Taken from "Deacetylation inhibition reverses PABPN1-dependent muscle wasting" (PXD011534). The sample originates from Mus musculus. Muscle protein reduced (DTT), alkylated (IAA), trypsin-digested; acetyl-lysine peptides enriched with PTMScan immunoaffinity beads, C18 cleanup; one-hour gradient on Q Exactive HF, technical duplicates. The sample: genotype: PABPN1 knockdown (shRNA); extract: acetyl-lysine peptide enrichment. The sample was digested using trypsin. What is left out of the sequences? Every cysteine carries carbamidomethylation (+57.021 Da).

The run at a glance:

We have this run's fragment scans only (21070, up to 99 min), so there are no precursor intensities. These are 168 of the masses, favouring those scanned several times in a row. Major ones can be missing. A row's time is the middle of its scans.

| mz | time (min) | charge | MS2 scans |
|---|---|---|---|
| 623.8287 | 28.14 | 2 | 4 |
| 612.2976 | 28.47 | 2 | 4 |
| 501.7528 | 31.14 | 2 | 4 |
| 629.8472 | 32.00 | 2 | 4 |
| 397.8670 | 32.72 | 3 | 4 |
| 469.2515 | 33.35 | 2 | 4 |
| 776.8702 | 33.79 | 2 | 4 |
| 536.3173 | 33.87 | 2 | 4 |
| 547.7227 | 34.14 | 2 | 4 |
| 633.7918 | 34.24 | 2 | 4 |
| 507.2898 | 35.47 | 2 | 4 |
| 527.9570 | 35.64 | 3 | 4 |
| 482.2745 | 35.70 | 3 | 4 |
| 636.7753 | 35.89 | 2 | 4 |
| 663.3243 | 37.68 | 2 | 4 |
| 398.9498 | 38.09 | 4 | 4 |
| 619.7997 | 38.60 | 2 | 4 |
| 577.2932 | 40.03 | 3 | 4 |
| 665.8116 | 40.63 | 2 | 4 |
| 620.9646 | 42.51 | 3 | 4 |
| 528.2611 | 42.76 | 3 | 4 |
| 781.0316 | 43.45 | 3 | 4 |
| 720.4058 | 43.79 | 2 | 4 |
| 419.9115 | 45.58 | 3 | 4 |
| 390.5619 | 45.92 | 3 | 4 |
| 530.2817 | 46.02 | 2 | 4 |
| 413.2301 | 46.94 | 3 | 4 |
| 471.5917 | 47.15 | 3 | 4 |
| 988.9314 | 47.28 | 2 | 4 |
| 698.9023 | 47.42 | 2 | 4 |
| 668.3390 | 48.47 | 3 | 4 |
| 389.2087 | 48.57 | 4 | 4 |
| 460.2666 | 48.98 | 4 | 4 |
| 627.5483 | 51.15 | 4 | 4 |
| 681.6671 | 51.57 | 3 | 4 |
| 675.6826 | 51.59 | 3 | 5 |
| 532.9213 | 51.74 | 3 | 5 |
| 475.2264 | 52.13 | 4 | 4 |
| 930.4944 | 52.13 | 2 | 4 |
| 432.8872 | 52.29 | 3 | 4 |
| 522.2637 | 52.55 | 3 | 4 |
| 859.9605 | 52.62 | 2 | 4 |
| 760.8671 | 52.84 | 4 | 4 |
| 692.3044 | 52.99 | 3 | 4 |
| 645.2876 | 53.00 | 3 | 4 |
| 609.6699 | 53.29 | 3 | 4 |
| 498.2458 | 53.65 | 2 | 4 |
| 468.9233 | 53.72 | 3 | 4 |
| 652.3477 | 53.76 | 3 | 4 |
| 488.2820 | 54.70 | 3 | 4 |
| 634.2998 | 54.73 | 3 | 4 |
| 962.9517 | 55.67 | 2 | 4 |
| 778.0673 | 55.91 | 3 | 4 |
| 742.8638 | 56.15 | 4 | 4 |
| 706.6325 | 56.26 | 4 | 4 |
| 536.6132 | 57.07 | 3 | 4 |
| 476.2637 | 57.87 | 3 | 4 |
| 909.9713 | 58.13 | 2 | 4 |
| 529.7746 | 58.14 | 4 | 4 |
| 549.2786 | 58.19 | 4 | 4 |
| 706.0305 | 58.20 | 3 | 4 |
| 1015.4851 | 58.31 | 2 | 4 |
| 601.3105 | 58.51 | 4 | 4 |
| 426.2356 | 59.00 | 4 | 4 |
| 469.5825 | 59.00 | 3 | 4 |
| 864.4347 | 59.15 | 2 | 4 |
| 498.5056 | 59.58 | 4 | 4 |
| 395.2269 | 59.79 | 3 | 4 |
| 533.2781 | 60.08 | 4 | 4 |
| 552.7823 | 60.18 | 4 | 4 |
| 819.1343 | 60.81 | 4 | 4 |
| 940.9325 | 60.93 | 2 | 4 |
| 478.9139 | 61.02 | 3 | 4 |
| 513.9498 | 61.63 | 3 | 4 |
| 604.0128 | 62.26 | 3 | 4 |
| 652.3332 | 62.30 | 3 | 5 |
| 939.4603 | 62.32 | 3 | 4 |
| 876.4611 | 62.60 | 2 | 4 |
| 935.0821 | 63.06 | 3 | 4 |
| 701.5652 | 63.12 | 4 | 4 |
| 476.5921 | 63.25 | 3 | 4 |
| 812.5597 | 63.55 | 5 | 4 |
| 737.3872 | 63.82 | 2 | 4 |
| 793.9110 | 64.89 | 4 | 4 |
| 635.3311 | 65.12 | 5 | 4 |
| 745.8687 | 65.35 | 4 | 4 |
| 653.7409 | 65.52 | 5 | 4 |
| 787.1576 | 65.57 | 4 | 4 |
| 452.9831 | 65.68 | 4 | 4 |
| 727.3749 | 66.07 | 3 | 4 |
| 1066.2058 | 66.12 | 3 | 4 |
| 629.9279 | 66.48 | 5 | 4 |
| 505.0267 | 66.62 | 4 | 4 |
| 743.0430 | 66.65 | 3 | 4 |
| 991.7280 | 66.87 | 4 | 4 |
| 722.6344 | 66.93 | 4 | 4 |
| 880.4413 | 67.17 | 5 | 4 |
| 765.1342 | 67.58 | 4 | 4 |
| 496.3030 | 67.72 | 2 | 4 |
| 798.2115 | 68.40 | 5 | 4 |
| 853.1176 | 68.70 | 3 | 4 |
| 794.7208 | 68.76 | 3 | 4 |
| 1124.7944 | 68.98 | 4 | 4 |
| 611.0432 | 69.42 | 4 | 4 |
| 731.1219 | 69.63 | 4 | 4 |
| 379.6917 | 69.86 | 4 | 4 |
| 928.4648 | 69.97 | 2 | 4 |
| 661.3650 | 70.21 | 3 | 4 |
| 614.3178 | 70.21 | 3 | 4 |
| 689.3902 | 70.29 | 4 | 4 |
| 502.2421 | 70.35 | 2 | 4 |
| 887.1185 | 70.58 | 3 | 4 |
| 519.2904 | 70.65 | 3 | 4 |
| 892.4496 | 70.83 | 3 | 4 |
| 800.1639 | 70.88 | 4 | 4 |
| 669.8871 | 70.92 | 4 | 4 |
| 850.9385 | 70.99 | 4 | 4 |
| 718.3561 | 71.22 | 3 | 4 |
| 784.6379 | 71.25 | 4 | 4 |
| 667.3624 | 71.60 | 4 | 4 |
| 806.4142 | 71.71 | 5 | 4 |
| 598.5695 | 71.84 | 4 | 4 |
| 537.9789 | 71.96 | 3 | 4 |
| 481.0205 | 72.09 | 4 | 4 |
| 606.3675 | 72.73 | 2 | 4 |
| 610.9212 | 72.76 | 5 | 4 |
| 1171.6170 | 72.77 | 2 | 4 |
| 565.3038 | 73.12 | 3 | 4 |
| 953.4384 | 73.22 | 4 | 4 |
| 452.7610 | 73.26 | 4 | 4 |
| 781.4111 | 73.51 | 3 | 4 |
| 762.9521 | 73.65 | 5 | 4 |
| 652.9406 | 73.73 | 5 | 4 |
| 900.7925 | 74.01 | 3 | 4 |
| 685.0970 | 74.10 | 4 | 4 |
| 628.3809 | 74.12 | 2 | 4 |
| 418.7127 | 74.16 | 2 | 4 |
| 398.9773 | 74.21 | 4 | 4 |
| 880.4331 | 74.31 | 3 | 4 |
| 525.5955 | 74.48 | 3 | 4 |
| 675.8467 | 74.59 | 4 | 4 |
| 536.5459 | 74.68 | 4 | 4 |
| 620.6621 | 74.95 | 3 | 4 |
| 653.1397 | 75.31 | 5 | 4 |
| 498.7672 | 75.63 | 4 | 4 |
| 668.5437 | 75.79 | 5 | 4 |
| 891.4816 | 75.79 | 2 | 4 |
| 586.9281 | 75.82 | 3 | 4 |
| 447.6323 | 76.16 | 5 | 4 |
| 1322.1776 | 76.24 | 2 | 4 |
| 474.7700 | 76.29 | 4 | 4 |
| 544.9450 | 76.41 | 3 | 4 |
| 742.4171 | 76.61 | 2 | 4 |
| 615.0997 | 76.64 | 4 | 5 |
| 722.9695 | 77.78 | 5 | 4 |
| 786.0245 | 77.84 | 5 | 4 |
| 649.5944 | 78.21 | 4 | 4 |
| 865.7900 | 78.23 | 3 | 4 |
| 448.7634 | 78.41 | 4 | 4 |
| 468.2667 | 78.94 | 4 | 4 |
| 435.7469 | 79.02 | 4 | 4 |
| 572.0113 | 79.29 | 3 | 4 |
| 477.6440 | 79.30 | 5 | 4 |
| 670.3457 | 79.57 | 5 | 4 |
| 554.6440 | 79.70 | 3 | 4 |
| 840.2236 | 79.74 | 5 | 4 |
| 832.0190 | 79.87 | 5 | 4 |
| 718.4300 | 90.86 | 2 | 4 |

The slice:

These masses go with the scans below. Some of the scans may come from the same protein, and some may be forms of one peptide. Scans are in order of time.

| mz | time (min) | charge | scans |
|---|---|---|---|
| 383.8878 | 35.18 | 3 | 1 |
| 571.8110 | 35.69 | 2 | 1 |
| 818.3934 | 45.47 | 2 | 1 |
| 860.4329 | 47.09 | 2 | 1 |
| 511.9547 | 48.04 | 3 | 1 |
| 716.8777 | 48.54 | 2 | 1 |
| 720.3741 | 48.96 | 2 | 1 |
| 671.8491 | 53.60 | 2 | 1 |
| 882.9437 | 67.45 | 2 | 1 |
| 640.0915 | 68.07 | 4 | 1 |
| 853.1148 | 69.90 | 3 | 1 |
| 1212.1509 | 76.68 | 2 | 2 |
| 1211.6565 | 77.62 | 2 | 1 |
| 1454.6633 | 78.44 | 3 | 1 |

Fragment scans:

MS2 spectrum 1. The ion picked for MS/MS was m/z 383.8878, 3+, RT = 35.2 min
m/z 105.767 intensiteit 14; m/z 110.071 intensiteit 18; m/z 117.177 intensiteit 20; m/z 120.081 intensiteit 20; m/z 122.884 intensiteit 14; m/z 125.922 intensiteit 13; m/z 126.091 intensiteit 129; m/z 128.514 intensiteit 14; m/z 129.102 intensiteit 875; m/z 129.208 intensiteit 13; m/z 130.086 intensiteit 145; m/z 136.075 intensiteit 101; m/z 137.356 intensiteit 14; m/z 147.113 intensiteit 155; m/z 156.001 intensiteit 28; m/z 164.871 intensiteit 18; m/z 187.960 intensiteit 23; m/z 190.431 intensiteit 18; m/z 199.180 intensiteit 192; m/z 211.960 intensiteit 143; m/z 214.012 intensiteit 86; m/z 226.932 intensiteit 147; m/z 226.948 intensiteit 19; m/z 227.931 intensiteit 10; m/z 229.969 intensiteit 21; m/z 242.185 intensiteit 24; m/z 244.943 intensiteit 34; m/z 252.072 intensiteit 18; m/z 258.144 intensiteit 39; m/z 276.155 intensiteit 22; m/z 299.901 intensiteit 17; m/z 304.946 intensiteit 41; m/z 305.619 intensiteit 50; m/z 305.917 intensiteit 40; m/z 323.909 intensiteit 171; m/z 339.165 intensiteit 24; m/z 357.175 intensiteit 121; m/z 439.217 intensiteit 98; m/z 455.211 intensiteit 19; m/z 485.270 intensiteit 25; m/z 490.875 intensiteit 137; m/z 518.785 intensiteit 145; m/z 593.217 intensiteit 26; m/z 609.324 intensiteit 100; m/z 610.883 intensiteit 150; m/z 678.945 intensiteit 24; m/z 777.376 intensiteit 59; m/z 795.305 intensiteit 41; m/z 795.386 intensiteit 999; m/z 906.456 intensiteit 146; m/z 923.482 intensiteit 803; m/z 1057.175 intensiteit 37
Ranking:
* LIKGEK[Acetyl]YEK, 0.99
Protein: Succinyl-CoA:3-ketoacid coenzyme A transferase 1, mitochondrial (Oxct1, Q9D0K2)
Fragment ions: {"795.386": "y6", "129.102": "y1-18", "923.482": "y7", "199.180": "a2", "147.113": "y1", "906.456": "y7-17", "518.785": "y8^2", "130.086": "y1-17", "126.091": "Imm-K(ac)-17", "357.175": "internal GEK[Acetyl]", "136.075": "Imm-Y", "609.324": "y4", "439.217": "y3", "777.376": "y6-18", "258.144": "y2-18", "485.270": "internal KGEK[Acetyl]", "339.165": "internal GEK[Acetyl]-18", "242.185": "internal IK", "276.155": "y2"}

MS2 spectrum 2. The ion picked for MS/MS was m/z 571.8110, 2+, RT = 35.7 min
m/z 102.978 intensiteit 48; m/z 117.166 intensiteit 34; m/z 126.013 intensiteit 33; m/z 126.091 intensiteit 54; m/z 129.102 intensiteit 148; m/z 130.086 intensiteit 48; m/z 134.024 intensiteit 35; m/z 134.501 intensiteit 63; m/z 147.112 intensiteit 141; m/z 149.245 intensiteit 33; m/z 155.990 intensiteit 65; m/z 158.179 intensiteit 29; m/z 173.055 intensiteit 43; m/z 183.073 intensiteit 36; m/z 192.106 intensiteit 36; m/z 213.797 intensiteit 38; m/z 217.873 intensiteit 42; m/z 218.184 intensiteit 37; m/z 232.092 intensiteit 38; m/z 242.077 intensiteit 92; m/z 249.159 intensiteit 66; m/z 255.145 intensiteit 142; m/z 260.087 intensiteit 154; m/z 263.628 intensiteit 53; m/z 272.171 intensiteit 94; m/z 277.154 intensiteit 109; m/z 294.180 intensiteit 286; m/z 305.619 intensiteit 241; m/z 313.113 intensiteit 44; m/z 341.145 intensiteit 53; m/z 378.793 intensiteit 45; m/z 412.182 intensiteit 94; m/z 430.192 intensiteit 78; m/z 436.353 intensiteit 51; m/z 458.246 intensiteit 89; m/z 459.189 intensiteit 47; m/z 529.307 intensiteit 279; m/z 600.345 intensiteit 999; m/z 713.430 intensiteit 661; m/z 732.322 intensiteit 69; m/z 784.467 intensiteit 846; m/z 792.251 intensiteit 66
Ranking:
* DGSVAIASK[Acetyl]PR, 0.99
Protein: Succinyl-CoA:3-ketoacid coenzyme A transferase 1, mitochondrial (Oxct1, Q9D0K2)
Fragment ions: {"600.345": "y5", "784.467": "y7", "713.430": "y6", "529.307": "y4", "260.087": "b3", "255.145": "y2-17", "272.171": "y2", "412.182": "b5-18", "242.077": "b3-18", "430.192": "b5", "126.091": "Imm-K(ac)-17", "341.145": "b4-18", "173.055": "b2", "232.092": "a3"}

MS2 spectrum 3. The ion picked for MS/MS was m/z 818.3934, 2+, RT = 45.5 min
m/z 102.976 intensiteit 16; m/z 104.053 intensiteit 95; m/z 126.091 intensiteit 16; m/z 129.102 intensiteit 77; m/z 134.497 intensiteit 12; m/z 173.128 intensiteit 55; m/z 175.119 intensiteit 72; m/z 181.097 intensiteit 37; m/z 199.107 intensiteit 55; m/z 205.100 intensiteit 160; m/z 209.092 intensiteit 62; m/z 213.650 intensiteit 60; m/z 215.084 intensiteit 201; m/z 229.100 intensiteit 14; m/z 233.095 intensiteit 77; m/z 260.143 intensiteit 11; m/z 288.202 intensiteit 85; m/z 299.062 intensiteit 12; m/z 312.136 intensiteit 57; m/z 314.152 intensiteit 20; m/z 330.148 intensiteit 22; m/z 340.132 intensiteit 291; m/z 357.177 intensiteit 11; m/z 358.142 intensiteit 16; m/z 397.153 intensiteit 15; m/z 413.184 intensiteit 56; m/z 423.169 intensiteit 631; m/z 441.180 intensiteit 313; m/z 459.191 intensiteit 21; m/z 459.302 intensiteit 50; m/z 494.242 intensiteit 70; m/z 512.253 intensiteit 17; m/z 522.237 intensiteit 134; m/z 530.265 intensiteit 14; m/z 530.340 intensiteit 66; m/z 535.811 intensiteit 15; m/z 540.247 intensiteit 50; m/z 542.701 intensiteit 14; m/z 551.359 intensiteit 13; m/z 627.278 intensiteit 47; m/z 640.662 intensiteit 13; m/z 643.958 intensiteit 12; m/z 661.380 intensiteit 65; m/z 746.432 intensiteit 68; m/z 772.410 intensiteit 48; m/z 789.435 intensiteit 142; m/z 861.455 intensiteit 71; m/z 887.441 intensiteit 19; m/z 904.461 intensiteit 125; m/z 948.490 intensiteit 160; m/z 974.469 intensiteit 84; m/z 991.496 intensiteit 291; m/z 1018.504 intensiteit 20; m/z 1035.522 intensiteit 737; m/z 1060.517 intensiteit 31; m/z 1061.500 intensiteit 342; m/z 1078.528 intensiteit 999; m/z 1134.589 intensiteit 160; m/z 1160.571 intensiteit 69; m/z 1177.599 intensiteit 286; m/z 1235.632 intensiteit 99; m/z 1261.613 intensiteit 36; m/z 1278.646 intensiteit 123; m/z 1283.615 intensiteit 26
Ranking:
* EPMTVSSDQMAK[Carbamyl]LR, 0.90
Protein: Carbonic anhydrase 3 (Ca3, P16015)
Fragment ions: {"1078.528": "y9", "1061.500": "y9-17", "441.180": "b4-18", "991.496": "y8", "340.132": "b3-18", "1177.599": "y10", "215.084": "internal MT-18", "205.100": "internal MT-28", "789.435": "y6", "904.461": "y7", "1278.646": "y11", "104.053": "Imm-M", "288.202": "y2", "974.469": "y8-17", "233.095": "internal MT", "175.119": "y1", "1160.571": "y10-17", "530.340": "y4", "661.380": "y5", "209.092": "b2-18", "199.107": "a2", "459.302": "y3", "540.247": "b5-18", "772.410": "y6-17", "627.278": "b6-18", "1261.613": "y11-17", "1060.517": "y9-18", "330.148": "a3", "459.191": "b4", "887.441": "y7-17", "358.142": "b3", "229.100": "internal PM"}

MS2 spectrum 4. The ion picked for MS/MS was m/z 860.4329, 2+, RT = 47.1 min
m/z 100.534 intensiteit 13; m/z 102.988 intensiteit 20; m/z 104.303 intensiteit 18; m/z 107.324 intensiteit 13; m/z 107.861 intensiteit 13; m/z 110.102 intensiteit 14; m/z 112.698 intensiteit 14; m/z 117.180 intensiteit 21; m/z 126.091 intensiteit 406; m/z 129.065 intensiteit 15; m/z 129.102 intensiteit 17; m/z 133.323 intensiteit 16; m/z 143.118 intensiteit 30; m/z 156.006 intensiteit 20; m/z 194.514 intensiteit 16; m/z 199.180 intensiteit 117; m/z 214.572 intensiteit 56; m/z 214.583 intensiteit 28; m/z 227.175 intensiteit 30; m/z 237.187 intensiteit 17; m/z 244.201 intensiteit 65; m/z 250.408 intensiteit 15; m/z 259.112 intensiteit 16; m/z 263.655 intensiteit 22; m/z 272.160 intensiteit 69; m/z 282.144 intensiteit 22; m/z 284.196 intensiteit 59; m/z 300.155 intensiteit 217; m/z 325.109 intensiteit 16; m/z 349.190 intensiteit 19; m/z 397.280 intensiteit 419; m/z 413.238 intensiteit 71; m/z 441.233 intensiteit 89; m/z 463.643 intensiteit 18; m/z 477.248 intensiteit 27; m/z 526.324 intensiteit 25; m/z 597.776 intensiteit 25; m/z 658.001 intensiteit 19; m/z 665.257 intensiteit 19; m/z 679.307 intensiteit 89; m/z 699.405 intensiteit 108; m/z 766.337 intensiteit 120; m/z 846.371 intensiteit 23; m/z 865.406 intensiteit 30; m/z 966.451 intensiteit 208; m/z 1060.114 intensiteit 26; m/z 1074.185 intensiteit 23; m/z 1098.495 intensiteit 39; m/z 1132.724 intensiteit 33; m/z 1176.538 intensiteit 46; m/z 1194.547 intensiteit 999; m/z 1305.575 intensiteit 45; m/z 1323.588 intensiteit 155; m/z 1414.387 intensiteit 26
Ranking:
* LLK[Acetyl]EPMTVSSDQMAK, 0.99
Protein: Carbonic anhydrase 3 (Ca3, P16015)
Fragment ions: {"1194.547": "y11", "397.280": "b3", "126.091": "Imm-K(ac)-17", "300.155": "internal K[Acetyl]E", "966.451": "y9", "1323.588": "y12", "766.337": "y7", "199.180": "a2", "679.307": "y6", "413.238": "internal LK[Acetyl]E", "272.160": "internal K[Acetyl]E-28", "284.196": "internal LK[Acetyl]", "1176.538": "y11-18", "1305.575": "y12-18", "227.175": "b2", "143.118": "Imm-K(ac)", "865.406": "y8", "477.248": "y4", "597.776": "y11^2", "526.324": "b4", "282.144": "internal K[Acetyl]E-18", "349.190": "y3", "129.102": "y1-18"}

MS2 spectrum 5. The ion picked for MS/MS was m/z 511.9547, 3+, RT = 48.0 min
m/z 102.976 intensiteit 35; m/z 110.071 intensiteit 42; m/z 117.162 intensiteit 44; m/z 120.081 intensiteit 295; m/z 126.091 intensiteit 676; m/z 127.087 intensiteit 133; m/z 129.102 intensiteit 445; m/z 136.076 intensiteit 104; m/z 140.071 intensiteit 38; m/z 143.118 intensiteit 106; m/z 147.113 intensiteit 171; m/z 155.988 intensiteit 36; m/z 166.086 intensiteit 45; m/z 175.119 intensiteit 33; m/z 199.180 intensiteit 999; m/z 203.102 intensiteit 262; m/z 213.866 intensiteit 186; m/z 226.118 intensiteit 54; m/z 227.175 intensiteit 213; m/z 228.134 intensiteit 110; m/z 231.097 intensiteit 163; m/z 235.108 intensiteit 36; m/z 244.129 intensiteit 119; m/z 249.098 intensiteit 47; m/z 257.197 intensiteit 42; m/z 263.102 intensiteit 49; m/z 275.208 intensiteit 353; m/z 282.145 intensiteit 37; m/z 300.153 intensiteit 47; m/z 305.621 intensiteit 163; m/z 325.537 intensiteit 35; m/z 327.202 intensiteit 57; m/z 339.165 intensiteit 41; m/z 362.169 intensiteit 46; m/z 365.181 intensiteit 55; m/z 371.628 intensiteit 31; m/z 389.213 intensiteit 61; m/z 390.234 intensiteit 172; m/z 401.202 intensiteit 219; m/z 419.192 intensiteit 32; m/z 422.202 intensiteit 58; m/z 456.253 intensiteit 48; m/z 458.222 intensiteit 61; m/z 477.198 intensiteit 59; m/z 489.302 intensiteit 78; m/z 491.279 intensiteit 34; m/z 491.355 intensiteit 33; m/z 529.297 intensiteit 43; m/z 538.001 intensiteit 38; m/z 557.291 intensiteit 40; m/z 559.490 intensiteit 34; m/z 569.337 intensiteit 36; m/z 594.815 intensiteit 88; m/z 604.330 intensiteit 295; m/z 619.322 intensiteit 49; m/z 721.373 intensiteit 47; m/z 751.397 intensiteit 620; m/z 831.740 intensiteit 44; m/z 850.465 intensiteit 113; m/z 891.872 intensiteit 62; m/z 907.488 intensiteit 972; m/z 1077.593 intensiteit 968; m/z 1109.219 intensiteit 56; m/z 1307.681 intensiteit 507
Ranking:
* IITEK[Acetyl]GVFDVDKK, 0.99
Protein: Succinyl-CoA:3-ketoacid coenzyme A transferase 1, mitochondrial (Oxct1, Q9D0K2)
Fragment ions: {"199.180": "a2", "907.488": "y8", "1077.593": "y9", "126.091": "Imm-K(ac)-17", "751.397": "y6", "1307.681": "y11", "129.102": "y1-18", "275.208": "y2", "120.081": "Imm-F", "604.330": "y5", "203.102": "internal TE-28", "401.202": "internal TEK[Acetyl]", "227.175": "b2", "390.234": "y3", "147.113": "y1", "231.097": "internal TE", "244.129": "internal DK", "850.465": "y7", "228.134": "internal K[Acetyl]G", "143.118": "Imm-K(ac)", "594.815": "y10-18^2", "489.302": "y4", "458.222": "internal TEK[Acetyl]G", "477.198": "internal FDVD", "327.202": "internal K[Acetyl]GV", "263.102": "internal FD", "300.153": "internal EK[Acetyl]", "362.169": "internal VFD", "257.197": "y2-18", "282.145": "internal EK[Acetyl]-18", "235.108": "internal FD-28", "419.192": "internal GVFD"}

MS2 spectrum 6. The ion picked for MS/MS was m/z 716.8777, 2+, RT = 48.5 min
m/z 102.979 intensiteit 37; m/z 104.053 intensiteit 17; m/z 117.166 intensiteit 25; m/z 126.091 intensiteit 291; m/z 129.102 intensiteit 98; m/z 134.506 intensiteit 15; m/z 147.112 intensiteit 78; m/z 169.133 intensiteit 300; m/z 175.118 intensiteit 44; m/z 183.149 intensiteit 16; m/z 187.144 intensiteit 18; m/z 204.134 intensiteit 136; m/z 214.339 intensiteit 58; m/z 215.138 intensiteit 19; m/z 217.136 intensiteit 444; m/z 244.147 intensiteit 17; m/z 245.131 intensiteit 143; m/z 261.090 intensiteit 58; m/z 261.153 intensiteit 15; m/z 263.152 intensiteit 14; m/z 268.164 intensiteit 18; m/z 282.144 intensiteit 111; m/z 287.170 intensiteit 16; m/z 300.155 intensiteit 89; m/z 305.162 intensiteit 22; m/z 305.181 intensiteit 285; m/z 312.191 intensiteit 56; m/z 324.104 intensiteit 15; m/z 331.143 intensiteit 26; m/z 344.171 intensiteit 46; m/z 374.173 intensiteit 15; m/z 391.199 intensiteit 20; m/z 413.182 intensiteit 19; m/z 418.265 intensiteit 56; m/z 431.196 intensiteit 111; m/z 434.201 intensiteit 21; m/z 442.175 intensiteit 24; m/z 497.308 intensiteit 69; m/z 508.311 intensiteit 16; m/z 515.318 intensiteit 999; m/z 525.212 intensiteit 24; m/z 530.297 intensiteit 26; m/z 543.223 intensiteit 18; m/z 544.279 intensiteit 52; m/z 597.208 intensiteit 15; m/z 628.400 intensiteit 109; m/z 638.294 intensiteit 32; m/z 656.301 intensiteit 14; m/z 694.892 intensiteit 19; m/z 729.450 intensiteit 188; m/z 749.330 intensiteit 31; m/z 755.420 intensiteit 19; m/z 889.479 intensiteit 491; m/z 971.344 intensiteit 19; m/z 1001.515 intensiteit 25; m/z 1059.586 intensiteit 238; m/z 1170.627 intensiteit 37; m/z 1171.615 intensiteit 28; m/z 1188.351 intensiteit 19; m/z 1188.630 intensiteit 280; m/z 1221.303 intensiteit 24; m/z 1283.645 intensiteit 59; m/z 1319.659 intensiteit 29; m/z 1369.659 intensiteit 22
Ranking:
* IMEK[Acetyl]CTLPLTGK, 0.99
Protein: Succinyl-CoA:3-ketoacid coenzyme A transferase 1, mitochondrial (Oxct1, Q9D0K2)
Fragment ions: {"515.318": "y5", "889.479": "y8", "217.136": "a2", "126.091": "Imm-K(ac)-17", "305.181": "y3", "1188.630": "y10", "1059.586": "y9", "729.450": "y7", "245.131": "b2", "204.134": "y2", "431.196": "internal MEK[Acetyl]", "282.144": "internal EK[Acetyl]-18", "628.400": "y6", "129.102": "y1-18", "300.155": "internal EK[Acetyl]", "147.112": "y1", "497.308": "y5-18", "261.090": "internal ME", "418.265": "y4", "312.191": "internal TLP", "544.279": "b4", "1319.659": "y11", "331.143": "internal K[Acetyl]C", "530.297": "y9^2", "413.182": "internal MEK[Acetyl]-18", "215.138": "internal TL", "187.144": "internal TL-28", "104.053": "Imm-M", "287.170": "y3-18", "374.173": "b3"}

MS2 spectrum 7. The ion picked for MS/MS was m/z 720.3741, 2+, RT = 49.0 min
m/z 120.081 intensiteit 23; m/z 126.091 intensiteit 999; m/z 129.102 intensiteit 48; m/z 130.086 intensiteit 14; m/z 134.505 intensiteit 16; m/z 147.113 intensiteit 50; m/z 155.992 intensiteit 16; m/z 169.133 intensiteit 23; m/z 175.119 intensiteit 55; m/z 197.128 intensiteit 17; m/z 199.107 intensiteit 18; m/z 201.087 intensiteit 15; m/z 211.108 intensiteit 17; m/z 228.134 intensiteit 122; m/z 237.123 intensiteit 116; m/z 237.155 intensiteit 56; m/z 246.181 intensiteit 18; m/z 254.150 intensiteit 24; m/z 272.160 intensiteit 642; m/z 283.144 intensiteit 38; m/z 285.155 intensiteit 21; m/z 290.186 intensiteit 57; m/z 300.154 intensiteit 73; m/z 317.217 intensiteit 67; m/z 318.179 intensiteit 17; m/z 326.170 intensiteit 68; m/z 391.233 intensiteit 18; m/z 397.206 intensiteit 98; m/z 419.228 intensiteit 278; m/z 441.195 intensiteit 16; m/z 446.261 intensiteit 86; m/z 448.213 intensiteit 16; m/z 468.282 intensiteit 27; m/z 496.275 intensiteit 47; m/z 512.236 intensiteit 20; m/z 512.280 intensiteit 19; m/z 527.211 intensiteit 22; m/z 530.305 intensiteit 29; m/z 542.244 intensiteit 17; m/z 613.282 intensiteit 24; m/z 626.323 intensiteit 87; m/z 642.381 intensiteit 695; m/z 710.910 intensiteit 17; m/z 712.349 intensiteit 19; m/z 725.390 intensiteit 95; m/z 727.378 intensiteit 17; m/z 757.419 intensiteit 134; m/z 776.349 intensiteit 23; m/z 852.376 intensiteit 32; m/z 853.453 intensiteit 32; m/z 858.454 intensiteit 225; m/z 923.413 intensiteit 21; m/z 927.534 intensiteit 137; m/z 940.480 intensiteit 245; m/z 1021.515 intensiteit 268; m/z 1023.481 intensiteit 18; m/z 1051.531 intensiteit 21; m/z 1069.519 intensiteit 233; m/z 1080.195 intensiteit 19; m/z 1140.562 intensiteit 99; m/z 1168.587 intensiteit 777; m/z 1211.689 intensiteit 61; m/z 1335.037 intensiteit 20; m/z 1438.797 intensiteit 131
Ranking:
* TK[Acetyl]FYTDPVEAVK, 0.99
Protein: Succinyl-CoA:3-ketoacid coenzyme A transferase 1, mitochondrial (Oxct1, Q9D0K2)
Fragment ions: {"126.091": "Imm-K(ac)-17", "1168.587": "y10", "642.381": "y6", "272.160": "b2", "419.228": "b3", "1021.515": "y9", "858.454": "y8", "397.206": "internal PVEA", "446.261": "y4", "300.154": "internal VEA", "326.170": "internal PVE", "317.217": "y3", "290.186": "internal K[Acetyl]F-28", "147.113": "y1", "129.102": "y1-18", "496.275": "internal PVEAV", "254.150": "b2-18", "169.133": "internal PV-28", "120.081": "Imm-F", "527.211": "internal FYTD", "246.181": "y2", "391.233": "a3", "197.128": "internal PV", "318.179": "internal K[Acetyl]F", "441.195": "internal DPVE", "448.213": "b7^2", "201.087": "internal EA", "130.086": "y1-17"}

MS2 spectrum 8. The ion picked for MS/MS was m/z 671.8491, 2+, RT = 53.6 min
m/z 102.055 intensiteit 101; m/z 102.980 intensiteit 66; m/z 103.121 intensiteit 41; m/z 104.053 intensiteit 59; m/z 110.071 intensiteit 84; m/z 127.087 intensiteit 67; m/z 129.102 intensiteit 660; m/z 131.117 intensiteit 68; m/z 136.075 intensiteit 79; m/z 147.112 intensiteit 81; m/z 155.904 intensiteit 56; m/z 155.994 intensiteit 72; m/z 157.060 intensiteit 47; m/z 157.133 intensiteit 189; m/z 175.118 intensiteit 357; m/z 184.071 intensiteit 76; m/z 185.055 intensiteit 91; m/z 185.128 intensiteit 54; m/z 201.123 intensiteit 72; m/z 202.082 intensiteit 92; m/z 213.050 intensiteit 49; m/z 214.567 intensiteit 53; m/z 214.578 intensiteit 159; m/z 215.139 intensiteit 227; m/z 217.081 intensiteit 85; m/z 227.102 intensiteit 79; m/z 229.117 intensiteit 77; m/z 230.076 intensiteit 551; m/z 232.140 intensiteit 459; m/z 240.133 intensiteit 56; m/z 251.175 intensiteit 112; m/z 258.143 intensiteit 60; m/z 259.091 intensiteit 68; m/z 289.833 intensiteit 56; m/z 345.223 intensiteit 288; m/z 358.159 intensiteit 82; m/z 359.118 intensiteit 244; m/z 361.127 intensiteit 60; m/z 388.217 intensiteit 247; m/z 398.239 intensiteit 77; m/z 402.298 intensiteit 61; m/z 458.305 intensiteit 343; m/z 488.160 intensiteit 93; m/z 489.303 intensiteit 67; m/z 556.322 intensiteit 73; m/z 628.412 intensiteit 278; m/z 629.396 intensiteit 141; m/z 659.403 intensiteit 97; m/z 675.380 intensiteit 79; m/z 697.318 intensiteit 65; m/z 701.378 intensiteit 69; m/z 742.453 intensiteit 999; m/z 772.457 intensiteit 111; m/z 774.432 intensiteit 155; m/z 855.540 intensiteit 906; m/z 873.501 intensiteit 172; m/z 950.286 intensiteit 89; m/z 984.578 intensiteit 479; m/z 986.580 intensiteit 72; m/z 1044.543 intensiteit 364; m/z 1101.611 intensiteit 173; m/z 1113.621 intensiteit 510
Ranking:
* NDEELNK[Acetyl]LLGR, 0.99
Protein: Histone H2A type 1-B (H2ac4, C0HKE1) (or a close relative)
Fragment ions: {"742.453": "y6", "855.540": "y7", "230.076": "b2", "1113.621": "y9", "984.578": "y8", "232.140": "y2", "175.118": "y1", "458.305": "y4", "345.223": "y3", "628.412": "y5", "359.118": "b3", "102.055": "Imm-E", "488.160": "b4", "202.082": "a2", "398.239": "internal LNK[Acetyl]", "259.091": "internal EE", "213.050": "b2-17"}

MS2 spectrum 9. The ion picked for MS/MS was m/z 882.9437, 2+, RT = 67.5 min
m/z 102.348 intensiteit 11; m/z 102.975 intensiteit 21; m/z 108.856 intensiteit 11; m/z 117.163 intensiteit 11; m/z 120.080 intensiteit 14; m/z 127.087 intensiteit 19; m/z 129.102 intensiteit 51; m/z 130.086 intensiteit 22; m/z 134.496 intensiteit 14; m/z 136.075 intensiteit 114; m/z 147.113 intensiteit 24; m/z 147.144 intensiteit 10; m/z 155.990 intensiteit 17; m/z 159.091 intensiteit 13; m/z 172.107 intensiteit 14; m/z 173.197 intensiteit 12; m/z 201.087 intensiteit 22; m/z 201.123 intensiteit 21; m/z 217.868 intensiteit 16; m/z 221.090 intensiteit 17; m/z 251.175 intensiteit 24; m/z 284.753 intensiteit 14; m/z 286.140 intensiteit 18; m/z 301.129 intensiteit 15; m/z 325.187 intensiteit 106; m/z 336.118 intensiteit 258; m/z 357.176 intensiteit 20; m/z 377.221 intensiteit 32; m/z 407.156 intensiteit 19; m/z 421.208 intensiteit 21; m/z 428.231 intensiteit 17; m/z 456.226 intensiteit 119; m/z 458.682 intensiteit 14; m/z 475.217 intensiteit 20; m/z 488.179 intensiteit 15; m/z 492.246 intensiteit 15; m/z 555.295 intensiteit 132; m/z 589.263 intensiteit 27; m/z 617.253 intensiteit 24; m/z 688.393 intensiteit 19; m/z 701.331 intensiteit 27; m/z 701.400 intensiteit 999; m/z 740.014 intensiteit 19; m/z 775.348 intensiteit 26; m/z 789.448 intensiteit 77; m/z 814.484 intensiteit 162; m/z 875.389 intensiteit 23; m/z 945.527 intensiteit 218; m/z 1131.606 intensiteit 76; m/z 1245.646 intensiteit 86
Ranking:
* YGDLANWMIPGK[Acetyl]MVK, 0.99
Protein: Succinyl-CoA:3-ketoacid coenzyme A transferase 1, mitochondrial (Oxct1, Q9D0K2)
Fragment ions: {"701.400": "y6", "336.118": "b3", "945.527": "y8", "814.484": "y7", "555.295": "internal PGK[Acetyl]MV", "456.226": "internal PGK[Acetyl]M", "136.075": "Imm-Y", "325.187": "internal PGK[Acetyl]", "1245.646": "y10", "1131.606": "y9", "129.102": "y1-18", "377.221": "y3", "147.113": "y1", "617.253": "b6-17", "130.086": "y1-17", "357.176": "internal GDLA", "286.140": "internal GDL", "221.090": "b2", "301.129": "internal NW", "159.091": "Imm-W"}

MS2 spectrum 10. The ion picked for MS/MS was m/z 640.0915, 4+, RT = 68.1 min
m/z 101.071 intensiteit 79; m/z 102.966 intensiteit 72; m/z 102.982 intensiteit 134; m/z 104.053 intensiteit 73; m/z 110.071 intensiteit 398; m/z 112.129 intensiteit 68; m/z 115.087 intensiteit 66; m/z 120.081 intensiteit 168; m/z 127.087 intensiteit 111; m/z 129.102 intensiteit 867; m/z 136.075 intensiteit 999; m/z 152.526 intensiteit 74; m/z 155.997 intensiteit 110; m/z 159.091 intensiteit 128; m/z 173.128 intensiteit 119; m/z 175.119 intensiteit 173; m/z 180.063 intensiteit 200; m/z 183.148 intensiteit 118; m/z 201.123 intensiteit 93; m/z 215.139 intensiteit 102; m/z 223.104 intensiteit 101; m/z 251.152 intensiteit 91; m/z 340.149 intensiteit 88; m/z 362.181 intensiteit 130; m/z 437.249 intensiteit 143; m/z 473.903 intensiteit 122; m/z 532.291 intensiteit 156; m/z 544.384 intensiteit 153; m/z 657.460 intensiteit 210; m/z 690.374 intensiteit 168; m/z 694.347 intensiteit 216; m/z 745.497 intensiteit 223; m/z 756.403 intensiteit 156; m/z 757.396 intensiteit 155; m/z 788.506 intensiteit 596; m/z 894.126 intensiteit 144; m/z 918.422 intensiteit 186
Ranking:
* SIVHPSYNSNTLNNDIMLIK[Carbamyl]LK, 0.40
Protein: Serine protease 1 (PRSS1, P00760, Bos taurus), a common contaminant, if the peptide is right
Fragment ions: {"136.075": "Imm-Y", "129.102": "y1-18", "788.506": "y6", "110.071": "Imm-H", "657.460": "y5", "544.384": "y4", "437.249": "b4", "173.128": "a2", "201.123": "b2", "104.053": "Imm-M"}

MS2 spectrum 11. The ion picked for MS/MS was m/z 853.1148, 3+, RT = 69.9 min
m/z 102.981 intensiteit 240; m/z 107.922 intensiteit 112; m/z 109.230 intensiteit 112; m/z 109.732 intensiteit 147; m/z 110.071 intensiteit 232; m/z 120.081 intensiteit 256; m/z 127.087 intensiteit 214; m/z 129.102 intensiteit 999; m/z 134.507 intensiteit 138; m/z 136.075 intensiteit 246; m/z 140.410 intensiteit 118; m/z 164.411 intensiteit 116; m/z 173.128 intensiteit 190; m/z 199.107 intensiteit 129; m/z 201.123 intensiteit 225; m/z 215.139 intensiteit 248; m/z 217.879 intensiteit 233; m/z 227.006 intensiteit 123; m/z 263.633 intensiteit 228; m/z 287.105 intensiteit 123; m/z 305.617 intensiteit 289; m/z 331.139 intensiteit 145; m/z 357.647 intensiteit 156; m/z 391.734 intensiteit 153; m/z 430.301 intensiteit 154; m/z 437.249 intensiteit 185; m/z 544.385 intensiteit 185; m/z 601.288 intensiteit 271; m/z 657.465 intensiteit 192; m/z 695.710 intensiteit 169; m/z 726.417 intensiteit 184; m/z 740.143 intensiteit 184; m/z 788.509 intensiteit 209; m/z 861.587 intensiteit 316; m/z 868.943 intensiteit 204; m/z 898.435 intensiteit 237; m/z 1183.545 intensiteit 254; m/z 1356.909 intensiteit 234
Ranking:
* SIVHPSYNSNTLNNDIMLIK[Carbamyl]LK, 0.40
Protein: Serine protease 1 (PRSS1, P00760, Bos taurus), a common contaminant, if the peptide is right
Fragment ions: {"129.102": "y1-18", "1183.545": "b11-17", "136.075": "Imm-Y", "898.435": "b8", "110.071": "Imm-H", "201.123": "b2", "788.509": "y6", "657.465": "y5", "173.128": "a2", "437.249": "b4", "544.385": "y4"}

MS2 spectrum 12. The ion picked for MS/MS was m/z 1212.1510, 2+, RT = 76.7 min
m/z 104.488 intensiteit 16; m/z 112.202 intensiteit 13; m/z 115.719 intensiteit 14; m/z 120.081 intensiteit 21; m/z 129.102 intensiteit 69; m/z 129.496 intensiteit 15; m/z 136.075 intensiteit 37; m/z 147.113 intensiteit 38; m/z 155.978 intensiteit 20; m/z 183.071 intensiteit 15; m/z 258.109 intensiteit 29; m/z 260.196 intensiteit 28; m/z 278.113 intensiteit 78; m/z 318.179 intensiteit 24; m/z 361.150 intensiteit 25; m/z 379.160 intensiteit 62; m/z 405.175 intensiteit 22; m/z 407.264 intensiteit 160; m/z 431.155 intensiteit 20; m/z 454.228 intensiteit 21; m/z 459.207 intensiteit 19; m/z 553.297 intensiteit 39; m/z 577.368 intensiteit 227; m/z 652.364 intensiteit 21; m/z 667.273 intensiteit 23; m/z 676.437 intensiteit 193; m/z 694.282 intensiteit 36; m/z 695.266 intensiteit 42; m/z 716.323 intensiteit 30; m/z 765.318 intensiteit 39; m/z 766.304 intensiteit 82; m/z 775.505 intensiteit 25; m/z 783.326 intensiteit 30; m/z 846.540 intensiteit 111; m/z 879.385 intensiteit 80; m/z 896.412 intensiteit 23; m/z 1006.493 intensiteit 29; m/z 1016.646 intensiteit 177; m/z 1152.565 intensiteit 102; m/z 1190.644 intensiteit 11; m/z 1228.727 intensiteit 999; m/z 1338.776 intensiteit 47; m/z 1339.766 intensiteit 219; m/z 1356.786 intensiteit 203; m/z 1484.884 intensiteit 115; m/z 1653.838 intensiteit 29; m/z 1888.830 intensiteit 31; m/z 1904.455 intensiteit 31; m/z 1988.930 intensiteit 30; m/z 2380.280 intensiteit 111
Ranking:
* YNTFGEALK[Acetyl]QPDGIAVVGIFLK isolated at M+1, 0.99
Protein: Carbonic anhydrase 3 (Ca3, P16015)
Fragment ions: {"1228.727": "y12", "577.368": "y5", "1339.766": "y13-17", "1356.786": "y13", "676.437": "y6", "1016.646": "y10", "407.264": "y3", "846.540": "y8", "766.304": "b7-17", "879.385": "b8-17", "278.113": "b2", "129.102": "y1-18", "379.160": "b3", "1338.776": "y13-18", "695.266": "b6-17", "765.318": "b7-18", "553.297": "internal PDGIAV", "147.113": "y1", "136.075": "Imm-Y", "694.282": "b6-18", "783.326": "b7", "258.109": "internal GEA", "260.196": "y2", "361.150": "b3-18", "775.505": "y7", "318.179": "internal GIF", "896.412": "b8", "405.175": "internal FGEA", "454.228": "internal PDGIA", "120.081": "Imm-F"}

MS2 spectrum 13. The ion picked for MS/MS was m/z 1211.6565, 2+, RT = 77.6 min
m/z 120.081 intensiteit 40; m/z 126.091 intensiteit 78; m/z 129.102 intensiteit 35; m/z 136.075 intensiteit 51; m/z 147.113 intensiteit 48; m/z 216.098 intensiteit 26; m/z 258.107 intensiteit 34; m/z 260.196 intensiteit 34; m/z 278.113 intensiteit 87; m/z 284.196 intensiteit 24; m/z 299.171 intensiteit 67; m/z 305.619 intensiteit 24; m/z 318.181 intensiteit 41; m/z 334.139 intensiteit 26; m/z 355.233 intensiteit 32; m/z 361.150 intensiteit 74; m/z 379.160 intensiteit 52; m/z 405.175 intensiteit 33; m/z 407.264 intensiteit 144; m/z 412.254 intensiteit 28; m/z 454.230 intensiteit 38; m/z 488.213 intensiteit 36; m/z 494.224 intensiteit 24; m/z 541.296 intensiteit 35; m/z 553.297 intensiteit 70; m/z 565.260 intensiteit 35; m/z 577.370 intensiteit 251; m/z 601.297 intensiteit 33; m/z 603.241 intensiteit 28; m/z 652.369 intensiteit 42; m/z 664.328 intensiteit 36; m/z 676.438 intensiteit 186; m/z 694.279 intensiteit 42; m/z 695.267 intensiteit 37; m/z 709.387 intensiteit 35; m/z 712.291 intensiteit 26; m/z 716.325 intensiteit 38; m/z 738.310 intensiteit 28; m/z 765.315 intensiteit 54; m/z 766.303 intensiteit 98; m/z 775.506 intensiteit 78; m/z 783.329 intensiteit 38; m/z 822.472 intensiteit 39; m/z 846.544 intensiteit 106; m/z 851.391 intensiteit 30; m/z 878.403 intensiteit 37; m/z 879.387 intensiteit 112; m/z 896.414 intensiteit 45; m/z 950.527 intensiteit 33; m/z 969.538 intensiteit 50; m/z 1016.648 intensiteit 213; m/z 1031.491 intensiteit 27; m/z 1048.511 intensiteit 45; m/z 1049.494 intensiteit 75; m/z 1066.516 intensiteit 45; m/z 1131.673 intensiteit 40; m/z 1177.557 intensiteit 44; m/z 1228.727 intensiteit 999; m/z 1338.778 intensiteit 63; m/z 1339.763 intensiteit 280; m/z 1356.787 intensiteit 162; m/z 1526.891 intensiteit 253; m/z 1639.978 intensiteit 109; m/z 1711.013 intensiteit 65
Ranking:
* YNTFGEALK[Acetyl]QPDGIAVVGIFLK, 0.99
Protein: Carbonic anhydrase 3 (Ca3, P16015)
Fragment ions: {"1228.727": "y12", "1339.763": "y13-17", "1526.891": "y14", "577.370": "y5", "1016.648": "y10", "676.438": "y6", "1356.787": "y13", "407.264": "y3", "879.387": "b8-17", "1639.978": "y15", "846.544": "y8", "766.303": "b7-17", "278.113": "b2", "126.091": "Imm-K(ac)-17", "775.506": "y7", "1049.494": "b9-17", "361.150": "b3-18", "553.297": "internal PDGIAV", "299.171": "internal K[Acetyl]Q", "1711.013": "y16", "1338.778": "y13-18", "765.315": "b7-18", "379.160": "b3", "136.075": "Imm-Y", "147.113": "y1", "896.414": "b8", "1048.511": "b9-18", "1066.516": "b9", "1177.557": "b10-17", "694.279": "b6-18", "318.181": "internal GIF", "1131.673": "y11", "120.081": "Imm-F", "783.329": "b7", "454.230": "internal PDGIA", "878.403": "b8-18", "695.267": "b6-17", "129.102": "y1-18", "258.107": "internal GEA", "260.196": "y2", "405.175": "internal FGEA", "355.233": "internal ALK[Acetyl]", "412.254": "internal LK[Acetyl]Q", "216.098": "internal NT", "712.291": "b6", "334.139": "internal FGE", "284.196": "internal LK[Acetyl]"}

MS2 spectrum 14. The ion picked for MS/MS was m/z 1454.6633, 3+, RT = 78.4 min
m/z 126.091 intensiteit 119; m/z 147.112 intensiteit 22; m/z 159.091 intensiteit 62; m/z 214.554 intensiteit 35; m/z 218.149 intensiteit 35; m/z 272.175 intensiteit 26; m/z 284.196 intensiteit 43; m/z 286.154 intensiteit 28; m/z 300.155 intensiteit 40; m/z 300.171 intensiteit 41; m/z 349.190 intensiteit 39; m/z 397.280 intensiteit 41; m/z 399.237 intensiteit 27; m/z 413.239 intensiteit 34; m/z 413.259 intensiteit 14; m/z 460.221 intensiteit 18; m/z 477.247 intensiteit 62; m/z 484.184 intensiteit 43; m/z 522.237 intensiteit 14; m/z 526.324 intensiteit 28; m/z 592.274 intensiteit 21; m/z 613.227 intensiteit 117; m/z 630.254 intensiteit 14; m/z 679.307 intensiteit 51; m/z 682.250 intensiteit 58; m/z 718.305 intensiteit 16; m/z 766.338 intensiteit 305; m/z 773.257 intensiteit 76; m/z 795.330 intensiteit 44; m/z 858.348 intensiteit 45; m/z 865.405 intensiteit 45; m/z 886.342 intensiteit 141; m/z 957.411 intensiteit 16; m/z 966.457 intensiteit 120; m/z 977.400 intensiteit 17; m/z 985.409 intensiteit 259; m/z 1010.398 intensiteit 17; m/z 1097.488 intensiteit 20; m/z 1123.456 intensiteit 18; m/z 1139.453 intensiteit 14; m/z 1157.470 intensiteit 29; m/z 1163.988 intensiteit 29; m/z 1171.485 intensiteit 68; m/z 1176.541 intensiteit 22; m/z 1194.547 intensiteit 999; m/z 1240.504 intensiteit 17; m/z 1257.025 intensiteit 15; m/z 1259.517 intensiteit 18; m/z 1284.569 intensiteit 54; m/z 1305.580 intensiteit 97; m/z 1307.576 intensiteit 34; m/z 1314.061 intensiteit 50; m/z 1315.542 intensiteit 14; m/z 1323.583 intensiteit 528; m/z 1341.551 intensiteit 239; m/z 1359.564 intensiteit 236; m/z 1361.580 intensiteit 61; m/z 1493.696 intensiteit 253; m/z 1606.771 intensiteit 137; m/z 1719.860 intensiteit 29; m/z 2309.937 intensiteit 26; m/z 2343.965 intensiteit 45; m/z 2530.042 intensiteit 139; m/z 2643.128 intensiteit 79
Relative to scan 4, this peptide measures about 2642.12 Da heavier. The peaks in common include scan 4's y3, y4, y6, y7, y8, y9, y11 and y12.
Ranking:
* DYWTYHGSFTTPPCEECIVWLLLK[Acetyl]EPMTVSSDQMAK, 0.99
Protein: Carbonic anhydrase 3 (Ca3, P16015)
Fragment ions: {"1194.547": "y11", "1323.583": "y12", "766.338": "y7", "1493.696": "y13", "1341.551": "b11-18", "1359.564": "b11", "2530.042": "b20", "1606.771": "y14", "966.457": "y9", "126.091": "Imm-K(ac)-17", "613.227": "internal PPCEE", "1305.580": "y12-18", "2643.128": "b21", "773.257": "internal PPCEEC", "477.247": "y4", "159.091": "Imm-W", "679.307": "y6", "865.405": "y8", "2343.965": "b19", "484.184": "internal PPCE", "284.196": "internal LK[Acetyl]", "300.171": "internal WL", "397.280": "internal LLK[Acetyl]", "300.155": "internal K[Acetyl]E", "349.190": "y3", "218.149": "y2", "413.239": "internal LK[Acetyl]E", "1719.860": "y15", "1157.470": "b9", "286.154": "internal VW", "526.324": "internal LLK[Acetyl]E", "399.237": "internal IVW", "272.175": "internal WL-28", "147.112": "y1", "1176.541": "y11-18", "592.274": "y5", "1097.488": "y10", "460.221": "y4-17", "1240.504": "b10-18", "1010.398": "b8", "1139.453": "b9-18"}

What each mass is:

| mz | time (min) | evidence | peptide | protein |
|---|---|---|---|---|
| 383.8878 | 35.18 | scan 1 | LIKGEK[Acetyl]YEK | Oxct1 |
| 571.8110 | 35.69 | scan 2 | DGSVAIASK[Acetyl]PR | Oxct1 |
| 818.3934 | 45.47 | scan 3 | EPMTVSSDQMAK[Carbamyl]LR | Ca3 |
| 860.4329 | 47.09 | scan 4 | LLK[Acetyl]EPMTVSSDQMAK | Ca3 |
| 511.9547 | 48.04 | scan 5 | IITEK[Acetyl]GVFDVDKK | Oxct1 |
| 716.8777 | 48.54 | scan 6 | IMEK[Acetyl]CTLPLTGK | Oxct1 |
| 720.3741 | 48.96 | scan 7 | TK[Acetyl]FYTDPVEAVK | Oxct1 |
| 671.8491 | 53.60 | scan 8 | NDEELNK[Acetyl]LLGR | H2ac4 (or a close relative) |
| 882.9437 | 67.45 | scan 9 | YGDLANWMIPGK[Acetyl]MVK | Oxct1 |
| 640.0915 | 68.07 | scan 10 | SIVHPSYNSNTLNNDIMLIK[Carbamyl]LK (only a guess) | PRSS1 of Bos taurus, a contaminant, if the peptide is right |
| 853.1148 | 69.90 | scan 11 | SIVHPSYNSNTLNNDIMLIK[Carbamyl]LK (only a guess) | PRSS1 of Bos taurus, a contaminant, if the peptide is right |
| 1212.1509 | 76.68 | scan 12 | YNTFGEALK[Acetyl]QPDGIAVVGIFLK isolated at M+1 | Ca3 |
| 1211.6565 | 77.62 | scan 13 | YNTFGEALK[Acetyl]QPDGIAVVGIFLK | Ca3 |
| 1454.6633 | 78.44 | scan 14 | DYWTYHGSFTTPPCEECIVWLLLK[Acetyl]EPMTVSSDQMAK | Ca3 |

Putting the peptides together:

- Scans 1, 2, 5, 6, 7 and 9: 6 peptides of Succinyl-CoA:3-ketoacid coenzyme A transferase 1, mitochondrial (Oxct1, Q9D0K2). These scans cover residues 40-51, 177-187, 269-277, 407-421, 452-463 and 469-481 of its 520 residues.
- Scans 3, 4, 12, 13 and 14: 4 peptides of Carbonic anhydrase 3 (Ca3, P16015). These scans cover residues 127-148 and 189-226 of its 260 residues.